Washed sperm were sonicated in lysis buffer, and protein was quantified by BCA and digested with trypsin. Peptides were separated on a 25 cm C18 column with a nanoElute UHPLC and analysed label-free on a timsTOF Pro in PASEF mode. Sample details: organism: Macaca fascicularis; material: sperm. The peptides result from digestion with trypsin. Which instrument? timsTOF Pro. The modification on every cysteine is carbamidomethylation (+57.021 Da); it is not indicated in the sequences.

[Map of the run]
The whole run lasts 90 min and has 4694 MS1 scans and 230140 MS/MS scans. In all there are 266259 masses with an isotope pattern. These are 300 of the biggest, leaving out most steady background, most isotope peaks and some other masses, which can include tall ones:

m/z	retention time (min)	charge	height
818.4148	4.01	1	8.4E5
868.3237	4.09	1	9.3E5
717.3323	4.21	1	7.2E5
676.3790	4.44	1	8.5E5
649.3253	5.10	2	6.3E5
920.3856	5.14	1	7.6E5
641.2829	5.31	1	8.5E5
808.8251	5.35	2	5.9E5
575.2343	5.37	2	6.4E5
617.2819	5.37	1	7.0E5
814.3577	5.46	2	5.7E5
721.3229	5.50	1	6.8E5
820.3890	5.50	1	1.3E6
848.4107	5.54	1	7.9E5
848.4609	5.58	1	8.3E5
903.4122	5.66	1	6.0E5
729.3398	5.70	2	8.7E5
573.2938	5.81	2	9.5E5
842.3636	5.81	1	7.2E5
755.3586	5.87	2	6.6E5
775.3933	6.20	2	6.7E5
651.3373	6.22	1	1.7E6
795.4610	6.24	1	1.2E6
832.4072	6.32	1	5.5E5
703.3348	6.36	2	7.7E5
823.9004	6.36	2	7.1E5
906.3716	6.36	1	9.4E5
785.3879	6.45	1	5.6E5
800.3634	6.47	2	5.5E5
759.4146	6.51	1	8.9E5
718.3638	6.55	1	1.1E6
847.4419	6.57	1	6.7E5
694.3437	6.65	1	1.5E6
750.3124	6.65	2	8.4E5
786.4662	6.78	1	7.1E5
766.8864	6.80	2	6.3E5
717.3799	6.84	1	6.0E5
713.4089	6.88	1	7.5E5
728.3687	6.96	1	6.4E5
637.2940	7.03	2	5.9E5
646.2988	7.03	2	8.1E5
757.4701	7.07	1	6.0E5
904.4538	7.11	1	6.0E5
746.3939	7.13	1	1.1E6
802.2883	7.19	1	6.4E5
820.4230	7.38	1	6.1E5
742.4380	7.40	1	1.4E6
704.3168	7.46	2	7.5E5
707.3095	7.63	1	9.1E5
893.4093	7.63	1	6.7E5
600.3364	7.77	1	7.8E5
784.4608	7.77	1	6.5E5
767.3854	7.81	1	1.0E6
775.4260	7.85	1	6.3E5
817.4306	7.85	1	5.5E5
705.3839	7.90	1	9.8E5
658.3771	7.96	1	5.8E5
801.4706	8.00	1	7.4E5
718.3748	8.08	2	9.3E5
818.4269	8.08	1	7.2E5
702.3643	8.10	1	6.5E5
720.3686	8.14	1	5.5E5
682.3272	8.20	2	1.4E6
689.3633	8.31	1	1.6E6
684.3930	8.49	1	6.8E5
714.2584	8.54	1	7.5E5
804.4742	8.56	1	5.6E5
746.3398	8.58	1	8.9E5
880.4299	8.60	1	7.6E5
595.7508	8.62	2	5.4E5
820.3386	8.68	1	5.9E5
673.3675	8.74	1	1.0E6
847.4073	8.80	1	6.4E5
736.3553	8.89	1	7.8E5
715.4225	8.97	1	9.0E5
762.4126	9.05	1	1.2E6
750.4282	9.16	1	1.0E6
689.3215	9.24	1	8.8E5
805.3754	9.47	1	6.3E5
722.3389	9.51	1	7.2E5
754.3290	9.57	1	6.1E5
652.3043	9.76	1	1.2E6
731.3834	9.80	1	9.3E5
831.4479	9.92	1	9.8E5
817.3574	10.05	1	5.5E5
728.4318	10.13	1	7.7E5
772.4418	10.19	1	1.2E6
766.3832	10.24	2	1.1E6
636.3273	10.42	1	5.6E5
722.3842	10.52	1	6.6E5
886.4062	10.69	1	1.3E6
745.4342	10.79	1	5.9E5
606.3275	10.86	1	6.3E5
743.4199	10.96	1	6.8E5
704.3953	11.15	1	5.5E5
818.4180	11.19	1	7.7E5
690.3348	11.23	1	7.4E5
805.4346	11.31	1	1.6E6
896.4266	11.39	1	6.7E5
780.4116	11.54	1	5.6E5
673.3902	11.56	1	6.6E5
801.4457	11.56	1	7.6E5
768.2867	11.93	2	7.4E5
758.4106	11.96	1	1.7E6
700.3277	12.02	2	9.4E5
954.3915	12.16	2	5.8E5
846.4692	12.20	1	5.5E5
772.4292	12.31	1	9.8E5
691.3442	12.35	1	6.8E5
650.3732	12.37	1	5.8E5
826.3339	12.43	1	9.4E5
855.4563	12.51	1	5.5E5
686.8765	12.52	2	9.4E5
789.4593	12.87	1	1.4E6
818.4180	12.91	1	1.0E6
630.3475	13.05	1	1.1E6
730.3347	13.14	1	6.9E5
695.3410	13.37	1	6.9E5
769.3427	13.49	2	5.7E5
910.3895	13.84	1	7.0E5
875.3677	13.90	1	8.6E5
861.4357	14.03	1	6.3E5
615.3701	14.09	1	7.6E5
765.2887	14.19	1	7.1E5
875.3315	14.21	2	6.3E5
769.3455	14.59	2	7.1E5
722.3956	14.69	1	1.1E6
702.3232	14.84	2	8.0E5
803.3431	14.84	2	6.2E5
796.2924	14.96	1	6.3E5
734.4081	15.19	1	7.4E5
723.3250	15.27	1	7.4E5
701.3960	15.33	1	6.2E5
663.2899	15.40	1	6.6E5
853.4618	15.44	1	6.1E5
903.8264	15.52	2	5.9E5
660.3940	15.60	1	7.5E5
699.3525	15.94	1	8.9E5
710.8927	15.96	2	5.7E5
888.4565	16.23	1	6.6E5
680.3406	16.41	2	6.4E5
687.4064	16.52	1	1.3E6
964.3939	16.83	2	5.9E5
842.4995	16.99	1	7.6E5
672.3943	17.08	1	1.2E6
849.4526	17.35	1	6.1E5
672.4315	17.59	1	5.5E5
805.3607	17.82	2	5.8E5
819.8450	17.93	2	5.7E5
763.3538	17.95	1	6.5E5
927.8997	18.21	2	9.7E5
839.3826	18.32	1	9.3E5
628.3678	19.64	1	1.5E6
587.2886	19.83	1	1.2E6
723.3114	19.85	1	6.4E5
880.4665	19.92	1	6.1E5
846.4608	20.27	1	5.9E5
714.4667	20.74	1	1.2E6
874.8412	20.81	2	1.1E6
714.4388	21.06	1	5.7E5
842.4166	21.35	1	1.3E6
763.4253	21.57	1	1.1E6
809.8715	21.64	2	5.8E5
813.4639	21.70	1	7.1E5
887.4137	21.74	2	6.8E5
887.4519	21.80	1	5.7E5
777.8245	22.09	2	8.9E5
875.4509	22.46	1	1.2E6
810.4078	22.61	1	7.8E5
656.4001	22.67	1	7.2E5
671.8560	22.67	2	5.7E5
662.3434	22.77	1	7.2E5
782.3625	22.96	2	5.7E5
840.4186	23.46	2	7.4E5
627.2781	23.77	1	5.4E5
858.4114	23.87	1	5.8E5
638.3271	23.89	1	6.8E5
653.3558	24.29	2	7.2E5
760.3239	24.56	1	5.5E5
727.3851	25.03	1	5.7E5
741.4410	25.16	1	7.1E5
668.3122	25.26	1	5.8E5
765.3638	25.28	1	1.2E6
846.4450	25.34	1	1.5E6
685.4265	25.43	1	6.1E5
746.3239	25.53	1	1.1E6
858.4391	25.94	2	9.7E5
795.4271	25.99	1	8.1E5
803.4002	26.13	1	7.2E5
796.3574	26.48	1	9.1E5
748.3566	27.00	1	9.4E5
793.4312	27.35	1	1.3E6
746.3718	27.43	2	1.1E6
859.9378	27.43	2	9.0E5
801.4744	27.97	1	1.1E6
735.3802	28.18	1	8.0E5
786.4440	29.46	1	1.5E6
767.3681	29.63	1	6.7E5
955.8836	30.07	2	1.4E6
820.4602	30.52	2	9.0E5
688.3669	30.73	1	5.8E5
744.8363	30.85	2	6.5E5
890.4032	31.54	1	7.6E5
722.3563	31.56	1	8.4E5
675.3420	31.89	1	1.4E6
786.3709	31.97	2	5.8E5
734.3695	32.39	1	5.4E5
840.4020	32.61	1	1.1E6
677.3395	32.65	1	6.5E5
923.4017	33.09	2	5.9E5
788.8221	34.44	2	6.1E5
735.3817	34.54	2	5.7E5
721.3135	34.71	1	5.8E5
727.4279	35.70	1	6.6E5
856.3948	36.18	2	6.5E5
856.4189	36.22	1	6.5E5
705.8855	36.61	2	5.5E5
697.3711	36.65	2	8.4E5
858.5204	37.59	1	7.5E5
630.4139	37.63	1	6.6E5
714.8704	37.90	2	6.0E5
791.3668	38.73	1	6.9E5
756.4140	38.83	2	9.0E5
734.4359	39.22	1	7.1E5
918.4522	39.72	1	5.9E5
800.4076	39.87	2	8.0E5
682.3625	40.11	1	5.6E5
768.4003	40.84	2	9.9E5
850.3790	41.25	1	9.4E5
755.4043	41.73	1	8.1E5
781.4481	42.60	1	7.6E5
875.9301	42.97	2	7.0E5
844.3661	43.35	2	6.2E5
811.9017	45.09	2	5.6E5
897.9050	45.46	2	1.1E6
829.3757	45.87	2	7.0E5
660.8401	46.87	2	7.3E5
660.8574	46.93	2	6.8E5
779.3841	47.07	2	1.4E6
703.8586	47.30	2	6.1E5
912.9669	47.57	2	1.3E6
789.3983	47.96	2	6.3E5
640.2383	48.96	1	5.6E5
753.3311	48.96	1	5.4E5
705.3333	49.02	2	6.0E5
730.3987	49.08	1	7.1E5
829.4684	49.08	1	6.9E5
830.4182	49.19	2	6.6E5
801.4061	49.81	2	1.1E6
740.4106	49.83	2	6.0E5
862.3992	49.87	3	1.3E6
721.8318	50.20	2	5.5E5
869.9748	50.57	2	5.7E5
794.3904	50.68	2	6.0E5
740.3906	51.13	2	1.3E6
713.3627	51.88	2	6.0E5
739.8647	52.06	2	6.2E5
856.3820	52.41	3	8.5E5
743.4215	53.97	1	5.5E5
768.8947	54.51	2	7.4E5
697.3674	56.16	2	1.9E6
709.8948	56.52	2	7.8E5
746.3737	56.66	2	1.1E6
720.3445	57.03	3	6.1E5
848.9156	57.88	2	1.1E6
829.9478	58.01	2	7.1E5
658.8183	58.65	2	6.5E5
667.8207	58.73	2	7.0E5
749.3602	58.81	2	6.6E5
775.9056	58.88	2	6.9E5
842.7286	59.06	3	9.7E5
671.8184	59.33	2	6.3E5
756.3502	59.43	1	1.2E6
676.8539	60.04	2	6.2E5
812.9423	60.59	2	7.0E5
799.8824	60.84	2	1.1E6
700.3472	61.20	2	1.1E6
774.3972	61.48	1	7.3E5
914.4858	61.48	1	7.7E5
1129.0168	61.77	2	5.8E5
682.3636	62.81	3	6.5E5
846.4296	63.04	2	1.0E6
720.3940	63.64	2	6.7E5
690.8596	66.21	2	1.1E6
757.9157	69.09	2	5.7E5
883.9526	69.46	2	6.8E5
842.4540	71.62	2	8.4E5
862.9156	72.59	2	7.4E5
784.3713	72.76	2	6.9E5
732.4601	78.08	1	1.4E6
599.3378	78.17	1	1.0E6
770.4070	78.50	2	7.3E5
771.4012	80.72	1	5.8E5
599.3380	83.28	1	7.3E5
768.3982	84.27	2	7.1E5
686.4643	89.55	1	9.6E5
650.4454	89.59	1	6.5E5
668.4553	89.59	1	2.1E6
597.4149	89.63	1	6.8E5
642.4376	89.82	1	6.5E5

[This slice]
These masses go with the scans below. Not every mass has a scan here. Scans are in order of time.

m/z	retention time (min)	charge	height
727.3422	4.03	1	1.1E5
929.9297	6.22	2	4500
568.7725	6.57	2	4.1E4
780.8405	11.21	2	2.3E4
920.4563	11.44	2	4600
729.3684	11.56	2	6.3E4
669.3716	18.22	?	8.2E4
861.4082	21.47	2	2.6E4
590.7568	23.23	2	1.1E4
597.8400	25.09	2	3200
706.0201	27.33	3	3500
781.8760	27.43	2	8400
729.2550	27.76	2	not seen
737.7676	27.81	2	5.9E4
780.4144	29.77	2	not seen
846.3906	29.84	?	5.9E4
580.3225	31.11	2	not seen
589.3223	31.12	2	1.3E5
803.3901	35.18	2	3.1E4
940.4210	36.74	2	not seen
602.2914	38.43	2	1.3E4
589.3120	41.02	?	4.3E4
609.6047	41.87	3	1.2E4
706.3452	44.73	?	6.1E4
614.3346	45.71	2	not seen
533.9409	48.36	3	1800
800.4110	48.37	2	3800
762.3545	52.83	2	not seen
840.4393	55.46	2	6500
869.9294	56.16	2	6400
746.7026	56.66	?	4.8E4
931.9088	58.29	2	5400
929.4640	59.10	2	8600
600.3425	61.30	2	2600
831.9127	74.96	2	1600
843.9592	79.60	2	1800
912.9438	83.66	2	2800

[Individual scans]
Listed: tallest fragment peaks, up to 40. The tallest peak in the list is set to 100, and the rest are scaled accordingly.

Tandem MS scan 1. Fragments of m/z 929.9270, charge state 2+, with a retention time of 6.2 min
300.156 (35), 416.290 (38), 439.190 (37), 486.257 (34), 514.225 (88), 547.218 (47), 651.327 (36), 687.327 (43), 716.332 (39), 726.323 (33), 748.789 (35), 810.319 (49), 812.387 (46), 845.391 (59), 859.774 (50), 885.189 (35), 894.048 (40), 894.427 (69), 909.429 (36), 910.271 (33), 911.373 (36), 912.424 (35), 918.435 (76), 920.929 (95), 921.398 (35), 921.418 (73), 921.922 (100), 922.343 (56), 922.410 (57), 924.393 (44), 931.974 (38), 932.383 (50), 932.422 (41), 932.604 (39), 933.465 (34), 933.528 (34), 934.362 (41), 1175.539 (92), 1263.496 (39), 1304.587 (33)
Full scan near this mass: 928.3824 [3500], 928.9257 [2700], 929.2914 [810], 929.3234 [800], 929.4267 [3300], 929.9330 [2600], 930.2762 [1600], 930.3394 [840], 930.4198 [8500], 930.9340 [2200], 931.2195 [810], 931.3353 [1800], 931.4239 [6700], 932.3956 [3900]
Peaks accounted for: b3+ at 300.156, y3+ at 416.290, y11++ at 716.332, b7+ at 812.387, y14++ at 894.427, y7+ at 918.435, precursor-H2O++ at 920.929, precursor-NH3++ at 921.418, precursor-NH3++ isotope at 921.922, b8-NH3+ at 924.393, y9+ at 1175.539
Suggested sequence: AVEQQQQEEEDEKIR - very high

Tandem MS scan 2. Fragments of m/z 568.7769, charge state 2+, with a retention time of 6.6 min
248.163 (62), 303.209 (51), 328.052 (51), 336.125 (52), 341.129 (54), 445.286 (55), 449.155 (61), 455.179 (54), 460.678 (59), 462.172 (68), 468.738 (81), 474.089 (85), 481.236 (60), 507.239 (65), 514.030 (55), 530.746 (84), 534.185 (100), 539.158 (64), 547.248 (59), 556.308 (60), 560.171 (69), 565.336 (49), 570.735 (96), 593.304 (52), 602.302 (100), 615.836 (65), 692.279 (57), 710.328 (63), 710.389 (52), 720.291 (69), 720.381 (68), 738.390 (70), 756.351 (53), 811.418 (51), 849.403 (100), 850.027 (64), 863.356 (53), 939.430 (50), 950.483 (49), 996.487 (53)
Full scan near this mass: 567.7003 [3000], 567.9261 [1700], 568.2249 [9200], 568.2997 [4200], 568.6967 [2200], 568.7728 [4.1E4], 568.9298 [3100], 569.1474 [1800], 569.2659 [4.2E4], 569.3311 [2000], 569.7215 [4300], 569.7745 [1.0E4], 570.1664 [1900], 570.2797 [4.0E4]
Peaks accounted for: no assignments
Suggested sequence: not identified

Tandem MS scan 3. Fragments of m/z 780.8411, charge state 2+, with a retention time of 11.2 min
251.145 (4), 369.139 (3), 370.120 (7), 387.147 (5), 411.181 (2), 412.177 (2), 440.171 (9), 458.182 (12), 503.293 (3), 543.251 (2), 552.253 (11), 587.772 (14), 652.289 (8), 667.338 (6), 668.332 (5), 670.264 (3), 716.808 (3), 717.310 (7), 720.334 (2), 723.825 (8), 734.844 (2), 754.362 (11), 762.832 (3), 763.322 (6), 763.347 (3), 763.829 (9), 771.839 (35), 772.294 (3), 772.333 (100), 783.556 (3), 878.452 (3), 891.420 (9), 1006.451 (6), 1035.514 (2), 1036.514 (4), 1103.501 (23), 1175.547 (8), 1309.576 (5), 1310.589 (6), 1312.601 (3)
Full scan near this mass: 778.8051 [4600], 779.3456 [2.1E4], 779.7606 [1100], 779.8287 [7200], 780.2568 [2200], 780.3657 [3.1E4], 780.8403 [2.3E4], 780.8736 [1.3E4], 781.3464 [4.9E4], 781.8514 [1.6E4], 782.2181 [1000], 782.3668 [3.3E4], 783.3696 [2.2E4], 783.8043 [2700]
Peaks accounted for: b3-H2O+ at 369.139, b3-NH3+ at 370.120, b3+ at 387.147, b4-H2O+ at 440.171, b4+ at 458.182, y9-H2O++ at 543.251, y9++ at 552.253, y10++ at 587.772, y11++ at 652.289, y5+ at 667.338, b6+ at 670.264, y12++ at 716.808, y6+ at 754.362, precursor-H2O++ at 771.839, precursor-NH3++ at 772.333, y7+ at 891.420, y8+ at 1006.451, y9+ at 1103.501
Suggested sequence: QEEAPDHSYESLR - very high

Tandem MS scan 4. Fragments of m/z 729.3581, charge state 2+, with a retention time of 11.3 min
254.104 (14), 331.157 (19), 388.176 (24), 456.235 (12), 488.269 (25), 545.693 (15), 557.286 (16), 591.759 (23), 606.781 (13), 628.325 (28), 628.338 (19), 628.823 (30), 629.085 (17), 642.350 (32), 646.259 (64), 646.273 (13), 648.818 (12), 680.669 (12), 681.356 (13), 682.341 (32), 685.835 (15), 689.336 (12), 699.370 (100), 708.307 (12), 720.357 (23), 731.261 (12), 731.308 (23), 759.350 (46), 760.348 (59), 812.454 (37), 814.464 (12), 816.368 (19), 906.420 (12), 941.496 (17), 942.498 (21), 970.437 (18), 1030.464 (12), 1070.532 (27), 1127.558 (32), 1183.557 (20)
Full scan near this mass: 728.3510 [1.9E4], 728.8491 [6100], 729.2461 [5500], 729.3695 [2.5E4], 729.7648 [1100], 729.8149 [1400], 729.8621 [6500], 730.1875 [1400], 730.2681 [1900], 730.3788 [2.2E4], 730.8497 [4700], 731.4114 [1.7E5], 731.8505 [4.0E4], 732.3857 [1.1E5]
Peaks accounted for: b3+ at 331.157, b4+ at 388.176, y4+ at 488.269, y12++ at 628.338, y6+ at 642.350, b6+ at 646.273, y7-NH3+ at 682.341, y13++ at 685.835, y7+ at 699.370, precursor-H2O++ at 720.357, b7+ at 759.350, y8+ at 812.454, b8+ at 816.368, y9+ at 941.496, b10+ at 970.437, y10+ at 1070.532, y11+ at 1127.558, b12+ at 1183.557
Suggested sequence: SDKGEELGPGNVQK - very high

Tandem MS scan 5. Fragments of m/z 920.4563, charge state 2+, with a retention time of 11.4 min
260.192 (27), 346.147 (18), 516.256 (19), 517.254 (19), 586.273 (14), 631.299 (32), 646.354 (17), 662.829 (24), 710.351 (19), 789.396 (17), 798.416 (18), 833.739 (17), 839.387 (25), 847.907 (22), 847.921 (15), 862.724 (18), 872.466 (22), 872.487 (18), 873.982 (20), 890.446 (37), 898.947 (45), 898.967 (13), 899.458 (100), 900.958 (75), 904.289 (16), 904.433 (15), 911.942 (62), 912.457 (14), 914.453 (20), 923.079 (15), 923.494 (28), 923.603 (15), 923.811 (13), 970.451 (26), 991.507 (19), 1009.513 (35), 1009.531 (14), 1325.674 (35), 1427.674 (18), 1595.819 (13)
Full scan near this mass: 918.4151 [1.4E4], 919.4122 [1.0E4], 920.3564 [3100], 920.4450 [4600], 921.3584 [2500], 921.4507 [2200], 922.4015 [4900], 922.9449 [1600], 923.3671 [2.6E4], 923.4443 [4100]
Peaks accounted for: no assignments
Suggested sequence: not identified

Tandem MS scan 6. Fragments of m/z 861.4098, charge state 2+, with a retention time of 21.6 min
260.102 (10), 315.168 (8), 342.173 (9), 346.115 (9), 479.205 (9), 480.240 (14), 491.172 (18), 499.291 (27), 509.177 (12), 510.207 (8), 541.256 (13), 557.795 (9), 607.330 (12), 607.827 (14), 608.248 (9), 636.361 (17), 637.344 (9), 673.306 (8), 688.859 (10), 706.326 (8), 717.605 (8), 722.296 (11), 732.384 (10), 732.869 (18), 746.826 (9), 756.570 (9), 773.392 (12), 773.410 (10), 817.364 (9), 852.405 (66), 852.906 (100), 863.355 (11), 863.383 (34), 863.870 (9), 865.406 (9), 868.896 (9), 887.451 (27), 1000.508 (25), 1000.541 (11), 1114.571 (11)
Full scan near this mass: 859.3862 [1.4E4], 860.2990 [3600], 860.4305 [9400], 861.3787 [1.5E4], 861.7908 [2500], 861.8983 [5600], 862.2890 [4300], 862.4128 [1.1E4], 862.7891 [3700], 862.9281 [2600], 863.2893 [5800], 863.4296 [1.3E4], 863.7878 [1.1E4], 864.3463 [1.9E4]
Peaks accounted for: internal NLN at 342.173, b4-H2O+ at 491.172, y5+ at 499.291, b4+ at 509.177, y10++ at 557.795, y11++ at 607.330, y11++ isotope at 607.827, b5+ at 608.248, y6+ at 636.361, y12++ at 688.859, b6+ at 722.296, y13++ at 732.384, y7+ at 773.410, b7-H2O+ at 817.364, precursor-H2O++ at 852.405, precursor-NH3++ at 852.906, y8+ at 887.451, y9+ at 1000.541, y10+ at 1114.571
Suggested sequence: EESYVNLNHHGLGPR - very high

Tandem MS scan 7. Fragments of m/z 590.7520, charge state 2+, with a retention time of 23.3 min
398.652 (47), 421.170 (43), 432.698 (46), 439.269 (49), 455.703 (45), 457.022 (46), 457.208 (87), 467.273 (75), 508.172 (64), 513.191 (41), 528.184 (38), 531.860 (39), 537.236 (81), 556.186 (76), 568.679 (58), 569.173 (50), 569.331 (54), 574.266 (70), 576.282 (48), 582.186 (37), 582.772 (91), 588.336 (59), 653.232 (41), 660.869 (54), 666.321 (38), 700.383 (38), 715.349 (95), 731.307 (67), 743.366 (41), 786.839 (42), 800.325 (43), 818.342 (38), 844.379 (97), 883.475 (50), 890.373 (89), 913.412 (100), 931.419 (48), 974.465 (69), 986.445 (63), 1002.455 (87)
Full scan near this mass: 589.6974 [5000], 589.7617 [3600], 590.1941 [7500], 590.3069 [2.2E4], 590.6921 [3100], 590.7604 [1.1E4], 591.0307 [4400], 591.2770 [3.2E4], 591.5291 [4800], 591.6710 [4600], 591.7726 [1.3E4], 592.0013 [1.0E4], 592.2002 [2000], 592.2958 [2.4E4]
Peaks accounted for: b8-H2O++ at 457.208, b6+ at 715.349, b8-H2O+ at 913.412, b8+ at 931.419, b9+ at 1002.455
Suggested sequence: LPFHGYESAC - very low

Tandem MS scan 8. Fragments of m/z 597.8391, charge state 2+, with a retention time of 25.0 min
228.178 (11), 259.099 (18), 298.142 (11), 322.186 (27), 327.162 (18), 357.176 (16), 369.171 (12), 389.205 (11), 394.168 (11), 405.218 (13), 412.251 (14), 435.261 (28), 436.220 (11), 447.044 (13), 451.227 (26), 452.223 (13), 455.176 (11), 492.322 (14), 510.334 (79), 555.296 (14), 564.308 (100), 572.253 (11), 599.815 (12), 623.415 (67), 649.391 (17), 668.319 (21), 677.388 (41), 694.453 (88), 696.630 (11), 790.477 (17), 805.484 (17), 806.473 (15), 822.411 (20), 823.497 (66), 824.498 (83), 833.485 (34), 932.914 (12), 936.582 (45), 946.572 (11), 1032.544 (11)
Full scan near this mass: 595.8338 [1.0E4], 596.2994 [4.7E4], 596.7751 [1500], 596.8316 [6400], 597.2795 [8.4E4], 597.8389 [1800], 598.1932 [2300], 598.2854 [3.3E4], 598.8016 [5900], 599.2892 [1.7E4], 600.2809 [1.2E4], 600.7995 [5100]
Peaks accounted for: b3+ at 259.099, internal AIH at 322.186, y7++ at 412.251, internal EAIH at 451.227, y4-H2O+ at 492.322, y4+ at 510.334, b6+ at 572.253, y5+ at 623.415, b7-NH3+ at 668.319, y6+ at 694.453, y7-H2O+ at 805.484, y7-NH3+ at 806.473, b8+ at 822.411, y7+ at 823.497, y8+ at 936.582
Suggested sequence: SGNLEAIHIIK - very high

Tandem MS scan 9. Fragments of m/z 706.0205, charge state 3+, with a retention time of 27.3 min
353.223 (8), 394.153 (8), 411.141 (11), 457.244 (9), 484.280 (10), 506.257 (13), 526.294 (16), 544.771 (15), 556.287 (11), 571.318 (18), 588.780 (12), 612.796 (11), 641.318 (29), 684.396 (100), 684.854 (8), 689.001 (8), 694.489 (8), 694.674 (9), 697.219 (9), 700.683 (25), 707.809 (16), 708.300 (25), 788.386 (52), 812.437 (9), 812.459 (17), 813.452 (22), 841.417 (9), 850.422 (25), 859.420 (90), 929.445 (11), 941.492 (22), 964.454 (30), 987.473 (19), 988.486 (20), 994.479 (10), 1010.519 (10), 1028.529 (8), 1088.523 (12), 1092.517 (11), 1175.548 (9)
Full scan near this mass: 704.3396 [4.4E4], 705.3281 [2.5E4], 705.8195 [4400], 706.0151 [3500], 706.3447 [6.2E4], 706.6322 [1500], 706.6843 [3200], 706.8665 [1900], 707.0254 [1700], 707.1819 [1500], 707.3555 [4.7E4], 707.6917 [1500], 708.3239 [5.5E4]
Peaks accounted for: b4+ at 484.280, b9-NH3++ at 506.257, y4+ at 526.294, y9++ at 544.771, b10-H2O++ at 556.287, b5+ at 571.318, y5+ at 641.318, b6+ at 684.396, y6+ at 788.386, b7+ at 812.459, y7-H2O+ at 841.417, y7+ at 859.420, b8+ at 941.492, y8+ at 987.473, y17++ at 994.479, b9-H2O+ at 1010.519, b9+ at 1028.529, y9+ at 1088.523, y10+ at 1175.548
Suggested sequence: KLQNSIQESTQAFDEHLK - very high

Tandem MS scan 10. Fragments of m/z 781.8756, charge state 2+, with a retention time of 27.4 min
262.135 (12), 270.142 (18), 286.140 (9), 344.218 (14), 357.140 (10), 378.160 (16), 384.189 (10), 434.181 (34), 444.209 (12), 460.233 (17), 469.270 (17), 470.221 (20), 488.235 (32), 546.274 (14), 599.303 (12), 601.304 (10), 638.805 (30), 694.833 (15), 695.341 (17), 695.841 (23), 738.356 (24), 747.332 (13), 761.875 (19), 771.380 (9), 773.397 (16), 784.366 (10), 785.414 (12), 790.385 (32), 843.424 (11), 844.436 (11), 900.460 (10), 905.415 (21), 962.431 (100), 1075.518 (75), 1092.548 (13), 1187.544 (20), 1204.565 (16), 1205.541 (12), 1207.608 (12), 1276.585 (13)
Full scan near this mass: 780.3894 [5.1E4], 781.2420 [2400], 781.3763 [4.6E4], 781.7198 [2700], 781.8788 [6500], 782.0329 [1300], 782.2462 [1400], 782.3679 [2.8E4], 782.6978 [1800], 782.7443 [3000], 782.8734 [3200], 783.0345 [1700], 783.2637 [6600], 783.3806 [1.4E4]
Peaks accounted for: y2+ at 262.135, b3-H2O+ at 270.142, y4+ at 434.181, y8-H2O++ at 444.209, a5+ at 460.233, b5-H2O+ at 470.221, b5+ at 488.235, b6+ at 601.304, y13++ at 694.833, y13++ isotope at 695.341, y13++ 2nd isotope at 695.841, y14++ at 738.356, y7+ at 790.385, y8+ at 905.415, y9+ at 962.431, y10+ at 1075.518, y11-NH3+ at 1187.544, y11+ at 1204.565
Suggested sequence: SSLAELGDDKLGDDK - very high

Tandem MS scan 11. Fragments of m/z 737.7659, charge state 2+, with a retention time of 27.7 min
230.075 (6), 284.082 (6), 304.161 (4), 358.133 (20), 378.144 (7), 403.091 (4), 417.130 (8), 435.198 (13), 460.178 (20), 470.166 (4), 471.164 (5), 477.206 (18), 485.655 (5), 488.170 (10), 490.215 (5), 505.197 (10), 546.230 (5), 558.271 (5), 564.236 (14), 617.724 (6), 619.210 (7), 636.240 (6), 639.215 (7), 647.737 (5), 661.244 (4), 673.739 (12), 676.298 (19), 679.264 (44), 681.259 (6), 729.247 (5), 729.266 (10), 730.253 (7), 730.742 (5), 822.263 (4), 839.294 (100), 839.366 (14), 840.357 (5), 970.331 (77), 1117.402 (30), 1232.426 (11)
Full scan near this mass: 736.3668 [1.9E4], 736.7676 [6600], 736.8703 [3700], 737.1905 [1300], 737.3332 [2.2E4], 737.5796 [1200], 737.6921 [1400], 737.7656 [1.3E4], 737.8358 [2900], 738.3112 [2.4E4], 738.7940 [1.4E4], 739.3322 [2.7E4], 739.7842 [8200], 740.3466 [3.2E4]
Peaks accounted for: internal ND at 230.075, y2+ at 304.161, b4+ at 358.133, y3+ at 435.198, a5+ at 477.206, b5-NH3+ at 488.170, b5+ at 505.197, y4-H2O+ at 546.230, y4+ at 564.236, b6-NH3+ at 619.210, b6+ at 636.240, y10++ at 673.739, y5+ at 679.264, precursor-NH3++ at 729.247, y6-NH3+ at 822.263, y6+ at 839.294, y7+ at 970.331, y8+ at 1117.402, y9+ at 1232.426
Suggested sequence: GANDFMCDEMER - very high

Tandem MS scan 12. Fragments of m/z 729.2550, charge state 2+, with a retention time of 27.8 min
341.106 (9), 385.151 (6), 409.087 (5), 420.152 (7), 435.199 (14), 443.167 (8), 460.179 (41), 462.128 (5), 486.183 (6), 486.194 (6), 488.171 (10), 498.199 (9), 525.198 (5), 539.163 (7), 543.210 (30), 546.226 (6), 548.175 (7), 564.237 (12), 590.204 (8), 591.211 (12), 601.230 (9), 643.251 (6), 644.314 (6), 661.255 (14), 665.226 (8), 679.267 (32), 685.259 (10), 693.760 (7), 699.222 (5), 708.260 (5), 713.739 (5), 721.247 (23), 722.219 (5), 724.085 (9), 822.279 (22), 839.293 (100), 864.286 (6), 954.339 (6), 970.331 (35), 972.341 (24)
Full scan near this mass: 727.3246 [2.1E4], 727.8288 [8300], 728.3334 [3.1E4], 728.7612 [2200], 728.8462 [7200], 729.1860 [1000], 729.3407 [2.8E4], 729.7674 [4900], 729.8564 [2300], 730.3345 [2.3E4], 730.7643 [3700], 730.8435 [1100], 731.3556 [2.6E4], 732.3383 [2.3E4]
Against scan 11, this peptide measures about 17.02 Da lighter. The peaks in common include scan 11's y3+, y4+, y5+, y6+ and y7+. Shifted by that mass, divided by the ion's charge: scan 11's b4+ to 341.106, b5+ to 488.171, y10++ to 665.226.
Peaks accounted for: b4+ at 341.106, y6++ at 420.152, y3+ at 435.199, a5+ at 460.179, b5+ at 488.171, y4-H2O+ at 546.226, y4+ at 564.237, y5-H2O+ at 661.255, y10++ at 665.226, y5+ at 679.267, y6-NH3+ at 822.279, y6+ at 839.293, y7+ at 970.331
Suggested sequence: GAN[Ammonia-loss]DFMCDEMER - moderate

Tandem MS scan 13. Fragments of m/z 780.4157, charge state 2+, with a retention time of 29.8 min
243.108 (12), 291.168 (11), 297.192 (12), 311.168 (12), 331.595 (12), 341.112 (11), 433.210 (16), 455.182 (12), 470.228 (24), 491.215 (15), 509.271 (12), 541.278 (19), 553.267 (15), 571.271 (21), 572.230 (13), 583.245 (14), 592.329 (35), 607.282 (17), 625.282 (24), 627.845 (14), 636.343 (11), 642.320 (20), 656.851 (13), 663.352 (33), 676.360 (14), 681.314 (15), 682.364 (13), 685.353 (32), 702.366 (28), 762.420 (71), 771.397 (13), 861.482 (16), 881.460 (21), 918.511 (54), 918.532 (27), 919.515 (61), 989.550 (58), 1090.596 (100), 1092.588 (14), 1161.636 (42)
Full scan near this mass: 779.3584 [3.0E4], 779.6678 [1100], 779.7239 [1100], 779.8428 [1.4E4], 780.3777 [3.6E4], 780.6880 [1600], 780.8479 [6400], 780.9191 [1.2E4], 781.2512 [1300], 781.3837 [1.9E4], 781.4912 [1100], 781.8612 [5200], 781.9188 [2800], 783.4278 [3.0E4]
Peaks accounted for: internal NQ at 243.108, y3+ at 291.168, b5+ at 470.228, b6-H2O+ at 553.267, b6+ at 571.271, y6+ at 592.329, b7-NH3+ at 625.282, y14-H2O++ at 636.343, b7+ at 642.320, y7+ at 663.352, b8-H2O+ at 681.314, y15++ at 702.366, y8+ at 762.420, precursor-H2O++ at 771.397, y9+ at 861.482, y10+ at 918.532, y11+ at 989.550, y12+ at 1090.596, y13+ at 1161.636
Suggested sequence: GVNQATAGVVASTISGK - high

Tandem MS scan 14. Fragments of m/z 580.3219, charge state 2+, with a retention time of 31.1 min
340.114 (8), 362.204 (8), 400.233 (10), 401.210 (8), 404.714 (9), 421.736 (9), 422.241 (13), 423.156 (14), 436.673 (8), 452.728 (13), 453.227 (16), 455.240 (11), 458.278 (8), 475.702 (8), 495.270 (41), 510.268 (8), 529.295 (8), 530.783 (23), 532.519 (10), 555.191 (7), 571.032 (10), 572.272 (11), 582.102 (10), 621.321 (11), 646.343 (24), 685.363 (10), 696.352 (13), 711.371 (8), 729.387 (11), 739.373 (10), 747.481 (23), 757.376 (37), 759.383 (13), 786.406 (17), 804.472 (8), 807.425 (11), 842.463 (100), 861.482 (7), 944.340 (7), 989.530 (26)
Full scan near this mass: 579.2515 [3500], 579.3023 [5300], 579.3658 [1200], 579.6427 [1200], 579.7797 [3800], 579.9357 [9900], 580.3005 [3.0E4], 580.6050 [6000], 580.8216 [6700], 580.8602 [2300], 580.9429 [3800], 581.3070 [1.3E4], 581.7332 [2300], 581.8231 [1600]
Peaks accounted for: y10++ at 421.736, y11++ at 495.270, y12++ at 530.783, y8+ at 646.343, b8+ at 685.363, y9-H2O+ at 711.371, y9+ at 729.387, b9+ at 786.406, y10+ at 842.463, y11+ at 989.530
Suggested sequence: VAFIT[Dehydrated]GGGTGLGK - high

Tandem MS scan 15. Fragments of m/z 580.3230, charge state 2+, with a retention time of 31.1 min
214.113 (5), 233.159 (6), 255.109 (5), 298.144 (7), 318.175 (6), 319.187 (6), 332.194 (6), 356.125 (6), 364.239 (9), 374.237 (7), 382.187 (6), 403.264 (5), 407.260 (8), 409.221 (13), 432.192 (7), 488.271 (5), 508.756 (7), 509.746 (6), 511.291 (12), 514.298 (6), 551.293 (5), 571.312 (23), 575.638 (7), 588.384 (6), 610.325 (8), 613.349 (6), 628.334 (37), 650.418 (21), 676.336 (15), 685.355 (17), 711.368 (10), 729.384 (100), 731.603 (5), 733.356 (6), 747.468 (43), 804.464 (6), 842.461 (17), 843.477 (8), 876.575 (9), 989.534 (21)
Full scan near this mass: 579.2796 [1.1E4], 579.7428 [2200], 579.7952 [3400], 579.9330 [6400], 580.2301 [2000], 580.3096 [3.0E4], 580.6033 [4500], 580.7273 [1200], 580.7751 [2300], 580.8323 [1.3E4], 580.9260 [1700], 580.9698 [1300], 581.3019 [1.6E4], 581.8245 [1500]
Same precursor as scan 14 and at about the same time. A modification may sit on another residue here, which would move the fragments between the two sites. Shared peaks include that scan's y9+, y10+ and y11+.
Peaks accounted for: b3+ at 318.175, internal AFI at 332.194, y4+ at 374.237, y6+ at 514.298, y7+ at 571.312, y8-H2O+ at 610.325, y8+ at 628.334, b8-H2O+ at 685.355, y9-H2O+ at 711.368, y9+ at 729.384, y10+ at 842.461, y11+ at 989.534
Suggested sequence: VAFITGGGT[Dehydrated]GLGK - high

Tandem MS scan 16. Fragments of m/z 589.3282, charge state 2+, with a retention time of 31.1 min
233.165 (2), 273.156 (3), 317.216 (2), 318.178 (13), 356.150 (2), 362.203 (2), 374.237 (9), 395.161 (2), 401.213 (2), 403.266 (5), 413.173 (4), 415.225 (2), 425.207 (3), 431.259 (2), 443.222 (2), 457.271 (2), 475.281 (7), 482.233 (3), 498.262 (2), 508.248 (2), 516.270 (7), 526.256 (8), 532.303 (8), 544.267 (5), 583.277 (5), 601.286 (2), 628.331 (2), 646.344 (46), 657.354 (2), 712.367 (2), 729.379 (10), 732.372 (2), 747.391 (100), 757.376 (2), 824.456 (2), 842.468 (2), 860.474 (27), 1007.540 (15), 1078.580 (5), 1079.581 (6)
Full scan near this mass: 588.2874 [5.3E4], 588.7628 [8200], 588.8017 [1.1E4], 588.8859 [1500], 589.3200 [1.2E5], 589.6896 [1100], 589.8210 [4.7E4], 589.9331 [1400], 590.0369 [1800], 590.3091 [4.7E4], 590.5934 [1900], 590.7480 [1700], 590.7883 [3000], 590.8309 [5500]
Against scan 15, the neutral mass is about 18.01 Da heavier. Shared peaks include scan 15's b3+ and y4+. Moved by the same mass: scan 15's y9+ to 747.391, y10+ to 860.474, y11+ to 1007.540.
Peaks accounted for: y3+ at 317.216, b3+ at 318.178, internal FIT at 362.203, y4+ at 374.237, a4+ at 403.266, b4+ at 431.259, y5-H2O+ at 457.271, y5+ at 475.281, b5+ at 532.303, y8-H2O+ at 628.331, b7+ at 646.344, y9-H2O+ at 729.379, y9+ at 747.391, y10-H2O+ at 842.468, y10+ at 860.474, y11+ at 1007.540, y12+ at 1078.580, y12+ isotope at 1079.581
Suggested sequence: VAFITGGGTGLGK - very high

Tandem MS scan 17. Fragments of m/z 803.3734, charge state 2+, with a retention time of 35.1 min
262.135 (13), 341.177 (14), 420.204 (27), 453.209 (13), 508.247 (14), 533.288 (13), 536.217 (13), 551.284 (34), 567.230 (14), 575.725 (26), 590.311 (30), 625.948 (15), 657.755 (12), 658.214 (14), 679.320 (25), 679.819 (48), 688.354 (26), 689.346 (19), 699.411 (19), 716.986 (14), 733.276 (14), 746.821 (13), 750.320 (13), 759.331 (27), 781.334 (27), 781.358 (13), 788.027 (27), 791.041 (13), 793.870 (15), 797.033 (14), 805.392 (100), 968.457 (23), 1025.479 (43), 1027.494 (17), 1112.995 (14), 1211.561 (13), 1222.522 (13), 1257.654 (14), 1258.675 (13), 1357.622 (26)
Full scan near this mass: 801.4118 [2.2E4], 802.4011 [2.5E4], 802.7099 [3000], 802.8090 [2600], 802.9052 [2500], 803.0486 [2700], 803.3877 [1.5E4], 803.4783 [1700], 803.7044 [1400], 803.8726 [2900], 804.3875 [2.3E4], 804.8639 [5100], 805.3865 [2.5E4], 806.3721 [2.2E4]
Peaks accounted for: y2+ at 262.135, y4+ at 420.204, b4+ at 453.209, y5+ at 533.288, y6+ at 590.311, y13++ at 679.320, y8+ at 805.392, y9+ at 968.457, y10+ at 1025.479, y13+ at 1357.622
Suggested sequence: TFFGQGYSQGLGTDK - very high

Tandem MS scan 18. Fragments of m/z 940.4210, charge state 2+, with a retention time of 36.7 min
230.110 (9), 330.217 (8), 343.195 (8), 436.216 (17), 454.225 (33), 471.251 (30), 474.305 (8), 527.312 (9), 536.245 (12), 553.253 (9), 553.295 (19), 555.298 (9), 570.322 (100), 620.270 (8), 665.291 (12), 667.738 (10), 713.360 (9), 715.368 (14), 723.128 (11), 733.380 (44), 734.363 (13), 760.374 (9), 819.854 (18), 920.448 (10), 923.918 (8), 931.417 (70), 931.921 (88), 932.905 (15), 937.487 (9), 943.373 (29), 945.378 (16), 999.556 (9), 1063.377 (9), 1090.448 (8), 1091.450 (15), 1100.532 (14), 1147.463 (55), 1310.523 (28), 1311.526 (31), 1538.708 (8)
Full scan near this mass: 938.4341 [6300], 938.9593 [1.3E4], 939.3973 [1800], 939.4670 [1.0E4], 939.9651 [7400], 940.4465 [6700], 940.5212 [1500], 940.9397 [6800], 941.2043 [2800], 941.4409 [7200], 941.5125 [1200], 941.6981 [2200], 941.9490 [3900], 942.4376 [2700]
Peaks accounted for: internal TQ at 230.110, b3+ at 343.195, b4-NH3+ at 454.225, b4+ at 471.251, y4+ at 536.245, b5-NH3+ at 553.295, b5+ at 570.322, y5+ at 665.291, b6-H2O+ at 715.368, b6+ at 733.380, y13++ at 819.854, b8-NH3+ at 920.448, precursor-H2O++ at 931.417, precursor-NH3++ at 931.921, y7+ at 943.373, y8+ at 1090.448, b9+ at 1100.532, y9+ at 1147.463, y10+ at 1310.523, y10+ isotope at 1311.526
Suggested sequence: QITQVYGFYDECQTK - very high

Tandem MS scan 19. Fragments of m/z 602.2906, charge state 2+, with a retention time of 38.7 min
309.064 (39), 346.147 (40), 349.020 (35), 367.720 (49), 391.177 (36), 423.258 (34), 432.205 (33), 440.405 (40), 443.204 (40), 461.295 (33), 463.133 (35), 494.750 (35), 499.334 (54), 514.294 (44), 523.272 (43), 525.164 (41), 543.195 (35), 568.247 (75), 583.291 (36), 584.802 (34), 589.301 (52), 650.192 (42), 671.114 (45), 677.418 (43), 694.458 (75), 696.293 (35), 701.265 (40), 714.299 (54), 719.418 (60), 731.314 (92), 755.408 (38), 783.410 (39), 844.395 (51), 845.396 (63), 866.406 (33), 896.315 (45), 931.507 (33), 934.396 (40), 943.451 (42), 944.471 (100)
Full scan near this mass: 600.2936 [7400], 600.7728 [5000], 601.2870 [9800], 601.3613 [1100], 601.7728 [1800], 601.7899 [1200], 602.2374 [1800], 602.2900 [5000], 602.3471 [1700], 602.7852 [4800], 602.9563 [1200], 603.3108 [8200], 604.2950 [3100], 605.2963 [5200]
Peaks accounted for: y4+ at 568.247, y5-NH3+ at 714.299, y5+ at 731.314, a6+ at 755.408, b6+ at 783.410, y6+ at 844.395
Suggested sequence: YPVLYFNCK - very high

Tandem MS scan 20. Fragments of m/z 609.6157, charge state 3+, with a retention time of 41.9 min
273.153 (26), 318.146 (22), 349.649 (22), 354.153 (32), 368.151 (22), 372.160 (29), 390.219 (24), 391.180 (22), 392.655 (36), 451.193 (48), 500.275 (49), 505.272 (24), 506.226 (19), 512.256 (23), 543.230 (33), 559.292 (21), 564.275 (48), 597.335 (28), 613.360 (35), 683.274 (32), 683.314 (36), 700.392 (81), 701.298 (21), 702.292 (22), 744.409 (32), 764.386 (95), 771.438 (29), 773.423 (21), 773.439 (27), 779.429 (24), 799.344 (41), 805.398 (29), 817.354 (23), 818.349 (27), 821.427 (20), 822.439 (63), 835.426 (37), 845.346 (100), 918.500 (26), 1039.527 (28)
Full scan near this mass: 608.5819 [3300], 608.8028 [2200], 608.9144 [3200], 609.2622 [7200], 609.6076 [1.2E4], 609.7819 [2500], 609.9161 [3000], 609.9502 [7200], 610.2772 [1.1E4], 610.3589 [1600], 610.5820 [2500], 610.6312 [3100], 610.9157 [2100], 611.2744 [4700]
Peaks accounted for: b3-H2O+ at 354.153, b3+ at 372.160, y3+ at 451.193, y4-CH4SO+ at 500.275, b6+ at 543.230, y4+ at 564.275, y5-CH4SO+ at 613.360, b8-H2O+ at 683.274, y6-CH4SO+ at 700.392, b8+ at 701.298, y6+ at 764.386, a10+ at 817.354, y7+ at 835.426, b10+ at 845.346, y8-CH4SO+ at 918.500, y9+ at 1039.527
Suggested sequence: HSFGGGTGSGFASLLM[Oxidation]ER - very high

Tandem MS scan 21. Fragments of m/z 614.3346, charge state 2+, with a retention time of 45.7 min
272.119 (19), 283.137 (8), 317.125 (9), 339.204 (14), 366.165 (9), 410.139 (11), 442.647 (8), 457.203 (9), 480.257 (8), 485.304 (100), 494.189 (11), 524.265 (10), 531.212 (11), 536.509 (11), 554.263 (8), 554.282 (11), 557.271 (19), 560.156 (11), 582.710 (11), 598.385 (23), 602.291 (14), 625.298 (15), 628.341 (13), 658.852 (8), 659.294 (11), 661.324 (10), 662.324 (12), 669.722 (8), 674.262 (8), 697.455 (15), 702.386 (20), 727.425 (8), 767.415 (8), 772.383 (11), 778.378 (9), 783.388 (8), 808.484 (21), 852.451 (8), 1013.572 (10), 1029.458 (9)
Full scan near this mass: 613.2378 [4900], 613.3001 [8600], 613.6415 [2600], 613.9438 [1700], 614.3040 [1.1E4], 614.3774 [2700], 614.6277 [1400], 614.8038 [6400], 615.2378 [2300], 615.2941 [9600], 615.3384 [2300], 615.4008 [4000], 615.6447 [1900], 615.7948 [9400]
Peaks accounted for: b3+ at 272.119, internal GMQ at 317.125, y4+ at 485.304, y5+ at 598.385, y6+ at 697.455, y7-NH3+ at 808.484, y9+ at 1013.572
Suggested sequence: DVGMQVIPQIK - very high

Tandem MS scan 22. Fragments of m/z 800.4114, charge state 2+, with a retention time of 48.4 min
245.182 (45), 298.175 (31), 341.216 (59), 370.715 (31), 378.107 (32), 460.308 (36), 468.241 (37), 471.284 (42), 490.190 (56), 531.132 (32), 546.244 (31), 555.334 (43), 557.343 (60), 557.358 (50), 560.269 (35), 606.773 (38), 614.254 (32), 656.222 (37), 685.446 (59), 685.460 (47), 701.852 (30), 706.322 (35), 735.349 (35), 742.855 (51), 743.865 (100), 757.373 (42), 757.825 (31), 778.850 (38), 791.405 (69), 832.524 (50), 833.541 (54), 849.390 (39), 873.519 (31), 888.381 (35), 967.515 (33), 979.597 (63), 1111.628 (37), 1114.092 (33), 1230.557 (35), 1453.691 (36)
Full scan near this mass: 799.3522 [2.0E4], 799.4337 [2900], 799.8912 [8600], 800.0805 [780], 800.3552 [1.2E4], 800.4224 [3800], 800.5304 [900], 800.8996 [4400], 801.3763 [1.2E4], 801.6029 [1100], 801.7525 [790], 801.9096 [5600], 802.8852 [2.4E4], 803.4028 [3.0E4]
Peaks accounted for: internal PSL at 298.175, y4+ at 460.308, b4+ at 490.190, y5+ at 557.358, y6+ at 685.460, y12-NH3++ at 735.349, y12++ at 743.865, precursor-H2O++ at 791.405, y7+ at 832.524, y8+ at 979.597, b12+ at 1453.691
Suggested sequence: LCSEMFFKPSLIK - very high

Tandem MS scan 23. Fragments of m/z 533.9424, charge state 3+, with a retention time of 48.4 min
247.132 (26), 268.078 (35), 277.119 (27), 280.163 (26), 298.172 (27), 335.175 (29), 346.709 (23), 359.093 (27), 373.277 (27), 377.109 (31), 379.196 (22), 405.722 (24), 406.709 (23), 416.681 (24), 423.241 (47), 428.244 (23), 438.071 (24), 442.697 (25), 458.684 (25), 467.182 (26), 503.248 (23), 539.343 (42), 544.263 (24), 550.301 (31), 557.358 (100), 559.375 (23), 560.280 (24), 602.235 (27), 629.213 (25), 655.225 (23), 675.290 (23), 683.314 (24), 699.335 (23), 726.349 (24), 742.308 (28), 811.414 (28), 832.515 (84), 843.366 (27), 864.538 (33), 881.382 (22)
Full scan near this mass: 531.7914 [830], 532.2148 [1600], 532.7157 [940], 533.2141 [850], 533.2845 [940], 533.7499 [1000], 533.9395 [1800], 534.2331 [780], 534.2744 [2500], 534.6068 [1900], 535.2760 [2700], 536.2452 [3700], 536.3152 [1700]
Peaks accounted for: y3+ at 373.277, y5+ at 557.358, y7+ at 832.515
Suggested sequence: LCSEMFFKPSLIK - very low

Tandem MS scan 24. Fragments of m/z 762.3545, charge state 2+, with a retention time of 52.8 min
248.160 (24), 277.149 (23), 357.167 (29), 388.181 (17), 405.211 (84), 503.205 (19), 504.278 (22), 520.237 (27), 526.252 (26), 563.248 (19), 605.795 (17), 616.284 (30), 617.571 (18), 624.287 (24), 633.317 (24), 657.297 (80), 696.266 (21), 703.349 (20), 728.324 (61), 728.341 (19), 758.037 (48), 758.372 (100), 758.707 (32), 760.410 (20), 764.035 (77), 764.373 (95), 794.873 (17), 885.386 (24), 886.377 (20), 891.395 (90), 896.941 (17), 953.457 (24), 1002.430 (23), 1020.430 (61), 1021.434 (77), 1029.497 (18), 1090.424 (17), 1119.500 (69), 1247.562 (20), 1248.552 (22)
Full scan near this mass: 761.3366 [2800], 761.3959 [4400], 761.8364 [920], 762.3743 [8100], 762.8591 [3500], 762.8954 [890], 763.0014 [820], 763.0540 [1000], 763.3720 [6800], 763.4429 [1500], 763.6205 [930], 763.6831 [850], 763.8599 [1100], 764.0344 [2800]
Peaks accounted for: b2+ at 277.149, b3-NH3+ at 388.181, b3+ at 405.211, b4+ at 504.278, internal YQVE at 520.237, y5+ at 526.252, b5-NH3+ at 616.284, y11++ at 624.287, b5+ at 633.317, y6+ at 657.297, y7+ at 728.341, y8+ at 891.395, y9-H2O+ at 1002.430, y9+ at 1020.430, y9+ isotope at 1021.434, y10+ at 1119.500, y11+ at 1247.562
Suggested sequence: LYQVEYAMEAIGH - very high

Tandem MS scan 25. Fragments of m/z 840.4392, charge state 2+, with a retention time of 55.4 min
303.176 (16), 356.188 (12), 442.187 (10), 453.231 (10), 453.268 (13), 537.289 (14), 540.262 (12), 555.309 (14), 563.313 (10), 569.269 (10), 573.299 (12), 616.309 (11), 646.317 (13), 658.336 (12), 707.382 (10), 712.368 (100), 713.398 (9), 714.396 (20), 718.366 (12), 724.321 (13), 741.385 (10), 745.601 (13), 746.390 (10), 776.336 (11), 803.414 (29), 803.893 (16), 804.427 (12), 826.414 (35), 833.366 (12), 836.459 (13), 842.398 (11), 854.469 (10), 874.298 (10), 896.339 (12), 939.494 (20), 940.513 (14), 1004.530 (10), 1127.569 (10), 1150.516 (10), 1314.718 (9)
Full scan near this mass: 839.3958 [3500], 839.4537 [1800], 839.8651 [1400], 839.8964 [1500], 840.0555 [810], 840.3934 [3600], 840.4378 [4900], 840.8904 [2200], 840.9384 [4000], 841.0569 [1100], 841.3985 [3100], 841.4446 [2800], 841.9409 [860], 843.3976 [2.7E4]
Peaks accounted for: y3+ at 303.176, b6+ at 555.309, y7+ at 712.368, a7+ at 713.398, b7+ at 741.385, y14-H2O++ at 746.390, y15-NH3++ at 803.414, y8+ at 826.414, b8-H2O+ at 836.459, b8+ at 854.469, y9+ at 939.494
Suggested sequence: GLAEALWLNPPNTGAR - high

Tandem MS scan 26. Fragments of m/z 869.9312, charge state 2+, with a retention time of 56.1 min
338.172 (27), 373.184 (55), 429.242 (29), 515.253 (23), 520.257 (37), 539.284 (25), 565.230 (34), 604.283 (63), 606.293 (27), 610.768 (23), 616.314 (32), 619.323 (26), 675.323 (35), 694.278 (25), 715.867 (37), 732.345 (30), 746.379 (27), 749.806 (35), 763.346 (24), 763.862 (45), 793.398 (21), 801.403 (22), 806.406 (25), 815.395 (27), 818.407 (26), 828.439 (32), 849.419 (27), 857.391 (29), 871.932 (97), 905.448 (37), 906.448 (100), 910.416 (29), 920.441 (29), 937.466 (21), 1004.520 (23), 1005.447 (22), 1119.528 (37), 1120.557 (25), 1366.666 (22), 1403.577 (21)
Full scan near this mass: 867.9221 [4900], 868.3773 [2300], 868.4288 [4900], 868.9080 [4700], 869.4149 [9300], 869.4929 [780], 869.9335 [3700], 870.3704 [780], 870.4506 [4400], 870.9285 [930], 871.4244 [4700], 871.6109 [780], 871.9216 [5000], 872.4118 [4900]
Peaks accounted for: no assignments
Suggested sequence: no confident match

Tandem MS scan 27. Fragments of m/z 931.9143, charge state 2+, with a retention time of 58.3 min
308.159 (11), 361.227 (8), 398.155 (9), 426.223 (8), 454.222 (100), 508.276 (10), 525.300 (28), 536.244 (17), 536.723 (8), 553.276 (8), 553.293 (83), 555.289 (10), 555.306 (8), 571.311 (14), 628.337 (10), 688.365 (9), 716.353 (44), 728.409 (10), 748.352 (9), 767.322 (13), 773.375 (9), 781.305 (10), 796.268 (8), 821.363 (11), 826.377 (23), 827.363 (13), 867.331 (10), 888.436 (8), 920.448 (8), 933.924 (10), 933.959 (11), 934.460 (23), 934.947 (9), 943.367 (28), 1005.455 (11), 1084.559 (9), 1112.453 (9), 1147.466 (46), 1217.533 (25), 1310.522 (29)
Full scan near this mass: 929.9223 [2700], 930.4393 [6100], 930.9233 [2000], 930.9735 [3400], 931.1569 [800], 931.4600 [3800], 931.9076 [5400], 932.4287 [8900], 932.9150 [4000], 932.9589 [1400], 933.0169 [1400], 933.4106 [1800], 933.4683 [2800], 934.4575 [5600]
Relative to scan 18, the neutral mass is about 17.01 Da lighter. The peaks in common include scan 18's y4+, y7+, y9+ and y10+. Moved by the same mass: that scan's b6+ to 716.353.
Peaks accounted for: b3-H2O+ at 308.159, b4+ at 454.222, a5+ at 525.300, y4+ at 536.244, y8-H2O++ at 536.723, b5+ at 553.293, b6+ at 716.353, b7+ at 773.375, b8+ at 920.448, y7+ at 943.367, y9+ at 1147.466, y10+ at 1310.522
Suggested sequence: [Gln->pyro-Glu]-QITQVYGFYDECQTK - high

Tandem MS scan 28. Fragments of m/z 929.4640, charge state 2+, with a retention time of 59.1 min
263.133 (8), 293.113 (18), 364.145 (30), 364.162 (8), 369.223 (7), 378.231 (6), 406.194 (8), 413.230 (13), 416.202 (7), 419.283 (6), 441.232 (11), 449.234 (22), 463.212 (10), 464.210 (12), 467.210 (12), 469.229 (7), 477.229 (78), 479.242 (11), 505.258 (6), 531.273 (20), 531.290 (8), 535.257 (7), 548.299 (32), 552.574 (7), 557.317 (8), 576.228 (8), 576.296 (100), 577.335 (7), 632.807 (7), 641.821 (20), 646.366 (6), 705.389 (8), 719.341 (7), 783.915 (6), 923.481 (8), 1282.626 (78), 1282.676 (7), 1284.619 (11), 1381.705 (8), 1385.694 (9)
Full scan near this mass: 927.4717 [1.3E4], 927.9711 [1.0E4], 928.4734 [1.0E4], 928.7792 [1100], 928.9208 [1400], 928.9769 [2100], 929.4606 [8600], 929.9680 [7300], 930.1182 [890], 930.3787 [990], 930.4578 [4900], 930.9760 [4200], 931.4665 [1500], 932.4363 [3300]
Peaks accounted for: b2+ at 293.113, b3+ at 364.145, internal LEY at 406.194, a4+ at 449.234, b4+ at 477.229, a5+ at 548.299, b5+ at 576.296, y11-H2O++ at 632.807, y11++ at 641.821, y11+ at 1282.626, y12+ at 1381.705
Suggested sequence: YEALVPGSINYALEYR - high

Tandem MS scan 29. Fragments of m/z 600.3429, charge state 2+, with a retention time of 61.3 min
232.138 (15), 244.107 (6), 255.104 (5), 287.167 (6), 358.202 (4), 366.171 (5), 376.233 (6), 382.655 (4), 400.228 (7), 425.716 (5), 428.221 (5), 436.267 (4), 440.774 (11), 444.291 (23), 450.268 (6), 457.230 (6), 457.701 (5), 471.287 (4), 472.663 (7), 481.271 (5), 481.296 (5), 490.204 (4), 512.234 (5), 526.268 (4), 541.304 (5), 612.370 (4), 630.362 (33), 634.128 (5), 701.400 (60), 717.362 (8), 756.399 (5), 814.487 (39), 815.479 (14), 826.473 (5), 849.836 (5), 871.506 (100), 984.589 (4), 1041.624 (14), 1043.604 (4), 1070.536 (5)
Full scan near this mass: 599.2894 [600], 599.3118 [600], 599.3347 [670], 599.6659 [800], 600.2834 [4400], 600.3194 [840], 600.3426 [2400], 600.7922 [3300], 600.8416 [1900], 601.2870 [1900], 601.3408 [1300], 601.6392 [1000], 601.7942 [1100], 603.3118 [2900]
Peaks accounted for: y2+ at 232.138, y8++ at 436.267, y4+ at 444.291, b6-H2O+ at 481.271, y5+ at 630.362, y6+ at 701.400, b8+ at 756.399, y7+ at 814.487, y8+ at 871.506, y9+ at 984.589, y10+ at 1041.624
Suggested sequence: ASGLGLAWIVGR - very high

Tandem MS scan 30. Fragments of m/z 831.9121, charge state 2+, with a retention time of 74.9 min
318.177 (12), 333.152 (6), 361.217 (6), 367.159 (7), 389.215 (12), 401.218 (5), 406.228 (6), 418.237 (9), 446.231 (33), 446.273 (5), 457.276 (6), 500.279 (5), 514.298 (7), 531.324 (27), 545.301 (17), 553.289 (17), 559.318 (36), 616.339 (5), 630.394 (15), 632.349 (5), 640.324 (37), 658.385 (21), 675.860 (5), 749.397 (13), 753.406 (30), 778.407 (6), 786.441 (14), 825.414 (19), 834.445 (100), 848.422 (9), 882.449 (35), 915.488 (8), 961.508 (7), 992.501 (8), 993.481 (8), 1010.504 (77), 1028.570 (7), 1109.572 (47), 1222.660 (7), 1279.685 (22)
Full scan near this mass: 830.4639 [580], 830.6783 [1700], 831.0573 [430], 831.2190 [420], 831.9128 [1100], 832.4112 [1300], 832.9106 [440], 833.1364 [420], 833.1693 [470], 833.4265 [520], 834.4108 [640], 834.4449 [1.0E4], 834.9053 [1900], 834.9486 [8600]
Peaks accounted for: y4+ at 545.301, y5+ at 658.385, y6+ at 786.441, y7+ at 915.488
Suggested sequence: WKGM[Oxidation]TQEQLEQIR - moderate

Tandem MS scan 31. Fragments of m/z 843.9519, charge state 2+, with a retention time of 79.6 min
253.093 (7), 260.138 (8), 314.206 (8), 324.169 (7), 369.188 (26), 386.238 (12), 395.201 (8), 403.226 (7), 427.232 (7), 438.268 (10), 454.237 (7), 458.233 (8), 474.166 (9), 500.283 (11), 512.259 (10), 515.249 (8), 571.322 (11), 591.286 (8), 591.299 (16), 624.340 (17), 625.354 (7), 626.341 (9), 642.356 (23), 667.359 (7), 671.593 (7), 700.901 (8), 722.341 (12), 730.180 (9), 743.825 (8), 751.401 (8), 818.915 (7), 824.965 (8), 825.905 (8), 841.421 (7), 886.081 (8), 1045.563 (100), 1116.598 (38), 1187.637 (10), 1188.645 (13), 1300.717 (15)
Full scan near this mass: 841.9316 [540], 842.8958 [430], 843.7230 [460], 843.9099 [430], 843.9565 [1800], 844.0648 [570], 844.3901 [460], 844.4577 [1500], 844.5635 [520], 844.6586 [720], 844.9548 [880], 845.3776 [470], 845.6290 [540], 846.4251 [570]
Peaks accounted for: a2+ at 260.138, internal TVL at 314.206, b3-H2O+ at 369.188, y3+ at 403.226, b4+ at 500.283, b5+ at 571.322, y5+ at 591.299, b6-H2O+ at 624.340, b6+ at 642.356, y6+ at 722.341, y9+ at 1045.563, y10+ at 1116.598, y11+ at 1187.637, y11+ isotope at 1188.645, y12+ at 1300.717
Suggested sequence: WTVLAAPLLMSTDLR - very high

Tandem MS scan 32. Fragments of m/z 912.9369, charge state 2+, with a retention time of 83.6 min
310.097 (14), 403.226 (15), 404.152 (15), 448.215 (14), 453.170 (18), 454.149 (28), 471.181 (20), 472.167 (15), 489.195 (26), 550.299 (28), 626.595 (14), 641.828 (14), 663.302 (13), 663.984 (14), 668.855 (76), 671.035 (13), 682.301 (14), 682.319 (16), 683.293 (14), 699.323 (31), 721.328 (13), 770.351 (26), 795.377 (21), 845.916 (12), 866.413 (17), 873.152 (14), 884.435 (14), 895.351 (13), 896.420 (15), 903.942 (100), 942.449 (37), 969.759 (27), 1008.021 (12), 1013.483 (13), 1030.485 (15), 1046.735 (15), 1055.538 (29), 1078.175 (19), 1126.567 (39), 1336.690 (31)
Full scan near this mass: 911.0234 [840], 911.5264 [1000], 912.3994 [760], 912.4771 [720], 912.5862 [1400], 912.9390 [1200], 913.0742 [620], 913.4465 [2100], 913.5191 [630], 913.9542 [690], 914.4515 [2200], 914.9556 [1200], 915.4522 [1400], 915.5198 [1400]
Peaks accounted for: y3+ at 403.226, b5-H2O+ at 471.181, b5-NH3+ at 472.167, b5+ at 489.195, y4+ at 550.299, y11++ at 668.855, b7-NH3+ at 682.301, b7+ at 699.323, y6+ at 795.377, b9-NH3+ at 866.413, precursor-H2O++ at 903.942, y7+ at 942.449, b10-NH3+ at 1013.483, y8+ at 1055.538, y9+ at 1126.567, y11+ at 1336.690
Suggested sequence: QTDGSPIALFNMFIDR - high

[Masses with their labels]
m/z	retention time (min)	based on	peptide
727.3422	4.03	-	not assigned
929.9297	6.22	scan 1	AVEQQQQEEEDEKIR
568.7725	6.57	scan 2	not assigned
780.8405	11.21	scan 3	QEEAPDHSYESLR
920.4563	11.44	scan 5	not assigned
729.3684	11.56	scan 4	SDKGEELGPGNVQK
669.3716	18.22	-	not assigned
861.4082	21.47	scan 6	EESYVNLNHHGLGPR
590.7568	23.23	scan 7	LPFHGYESAC (only a guess)
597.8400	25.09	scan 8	SGNLEAIHIIK
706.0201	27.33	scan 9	KLQNSIQESTQAFDEHLK
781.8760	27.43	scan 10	SSLAELGDDKLGDDK
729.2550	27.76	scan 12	GAN[Ammonia-loss]DFMCDEMER (uncertain)
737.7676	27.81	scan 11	GANDFMCDEMER
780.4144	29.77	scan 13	GVNQATAGVVASTISGK
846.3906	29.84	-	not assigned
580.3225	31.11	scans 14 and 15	VAFIT[Dehydrated]GGGTGLGK
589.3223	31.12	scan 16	VAFITGGGTGLGK
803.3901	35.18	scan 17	TFFGQGYSQGLGTDK
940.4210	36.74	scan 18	QITQVYGFYDECQTK
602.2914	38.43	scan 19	YPVLYFNCK
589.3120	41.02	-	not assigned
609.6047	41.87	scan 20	HSFGGGTGSGFASLLM[Oxidation]ER
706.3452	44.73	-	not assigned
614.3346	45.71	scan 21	DVGMQVIPQIK
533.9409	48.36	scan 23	LCSEMFFKPSLIK (only a guess)
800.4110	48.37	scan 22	LCSEMFFKPSLIK
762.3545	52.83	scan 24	LYQVEYAMEAIGH
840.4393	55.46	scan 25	GLAEALWLNPPNTGAR
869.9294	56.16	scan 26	not assigned
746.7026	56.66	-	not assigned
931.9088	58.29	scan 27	[Gln->pyro-Glu]-QITQVYGFYDECQTK
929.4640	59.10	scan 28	YEALVPGSINYALEYR
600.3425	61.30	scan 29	ASGLGLAWIVGR
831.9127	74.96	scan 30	WKGM[Oxidation]TQEQLEQIR (uncertain)
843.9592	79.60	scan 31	WTVLAAPLLMSTDLR
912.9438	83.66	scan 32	QTDGSPIALFNMFIDR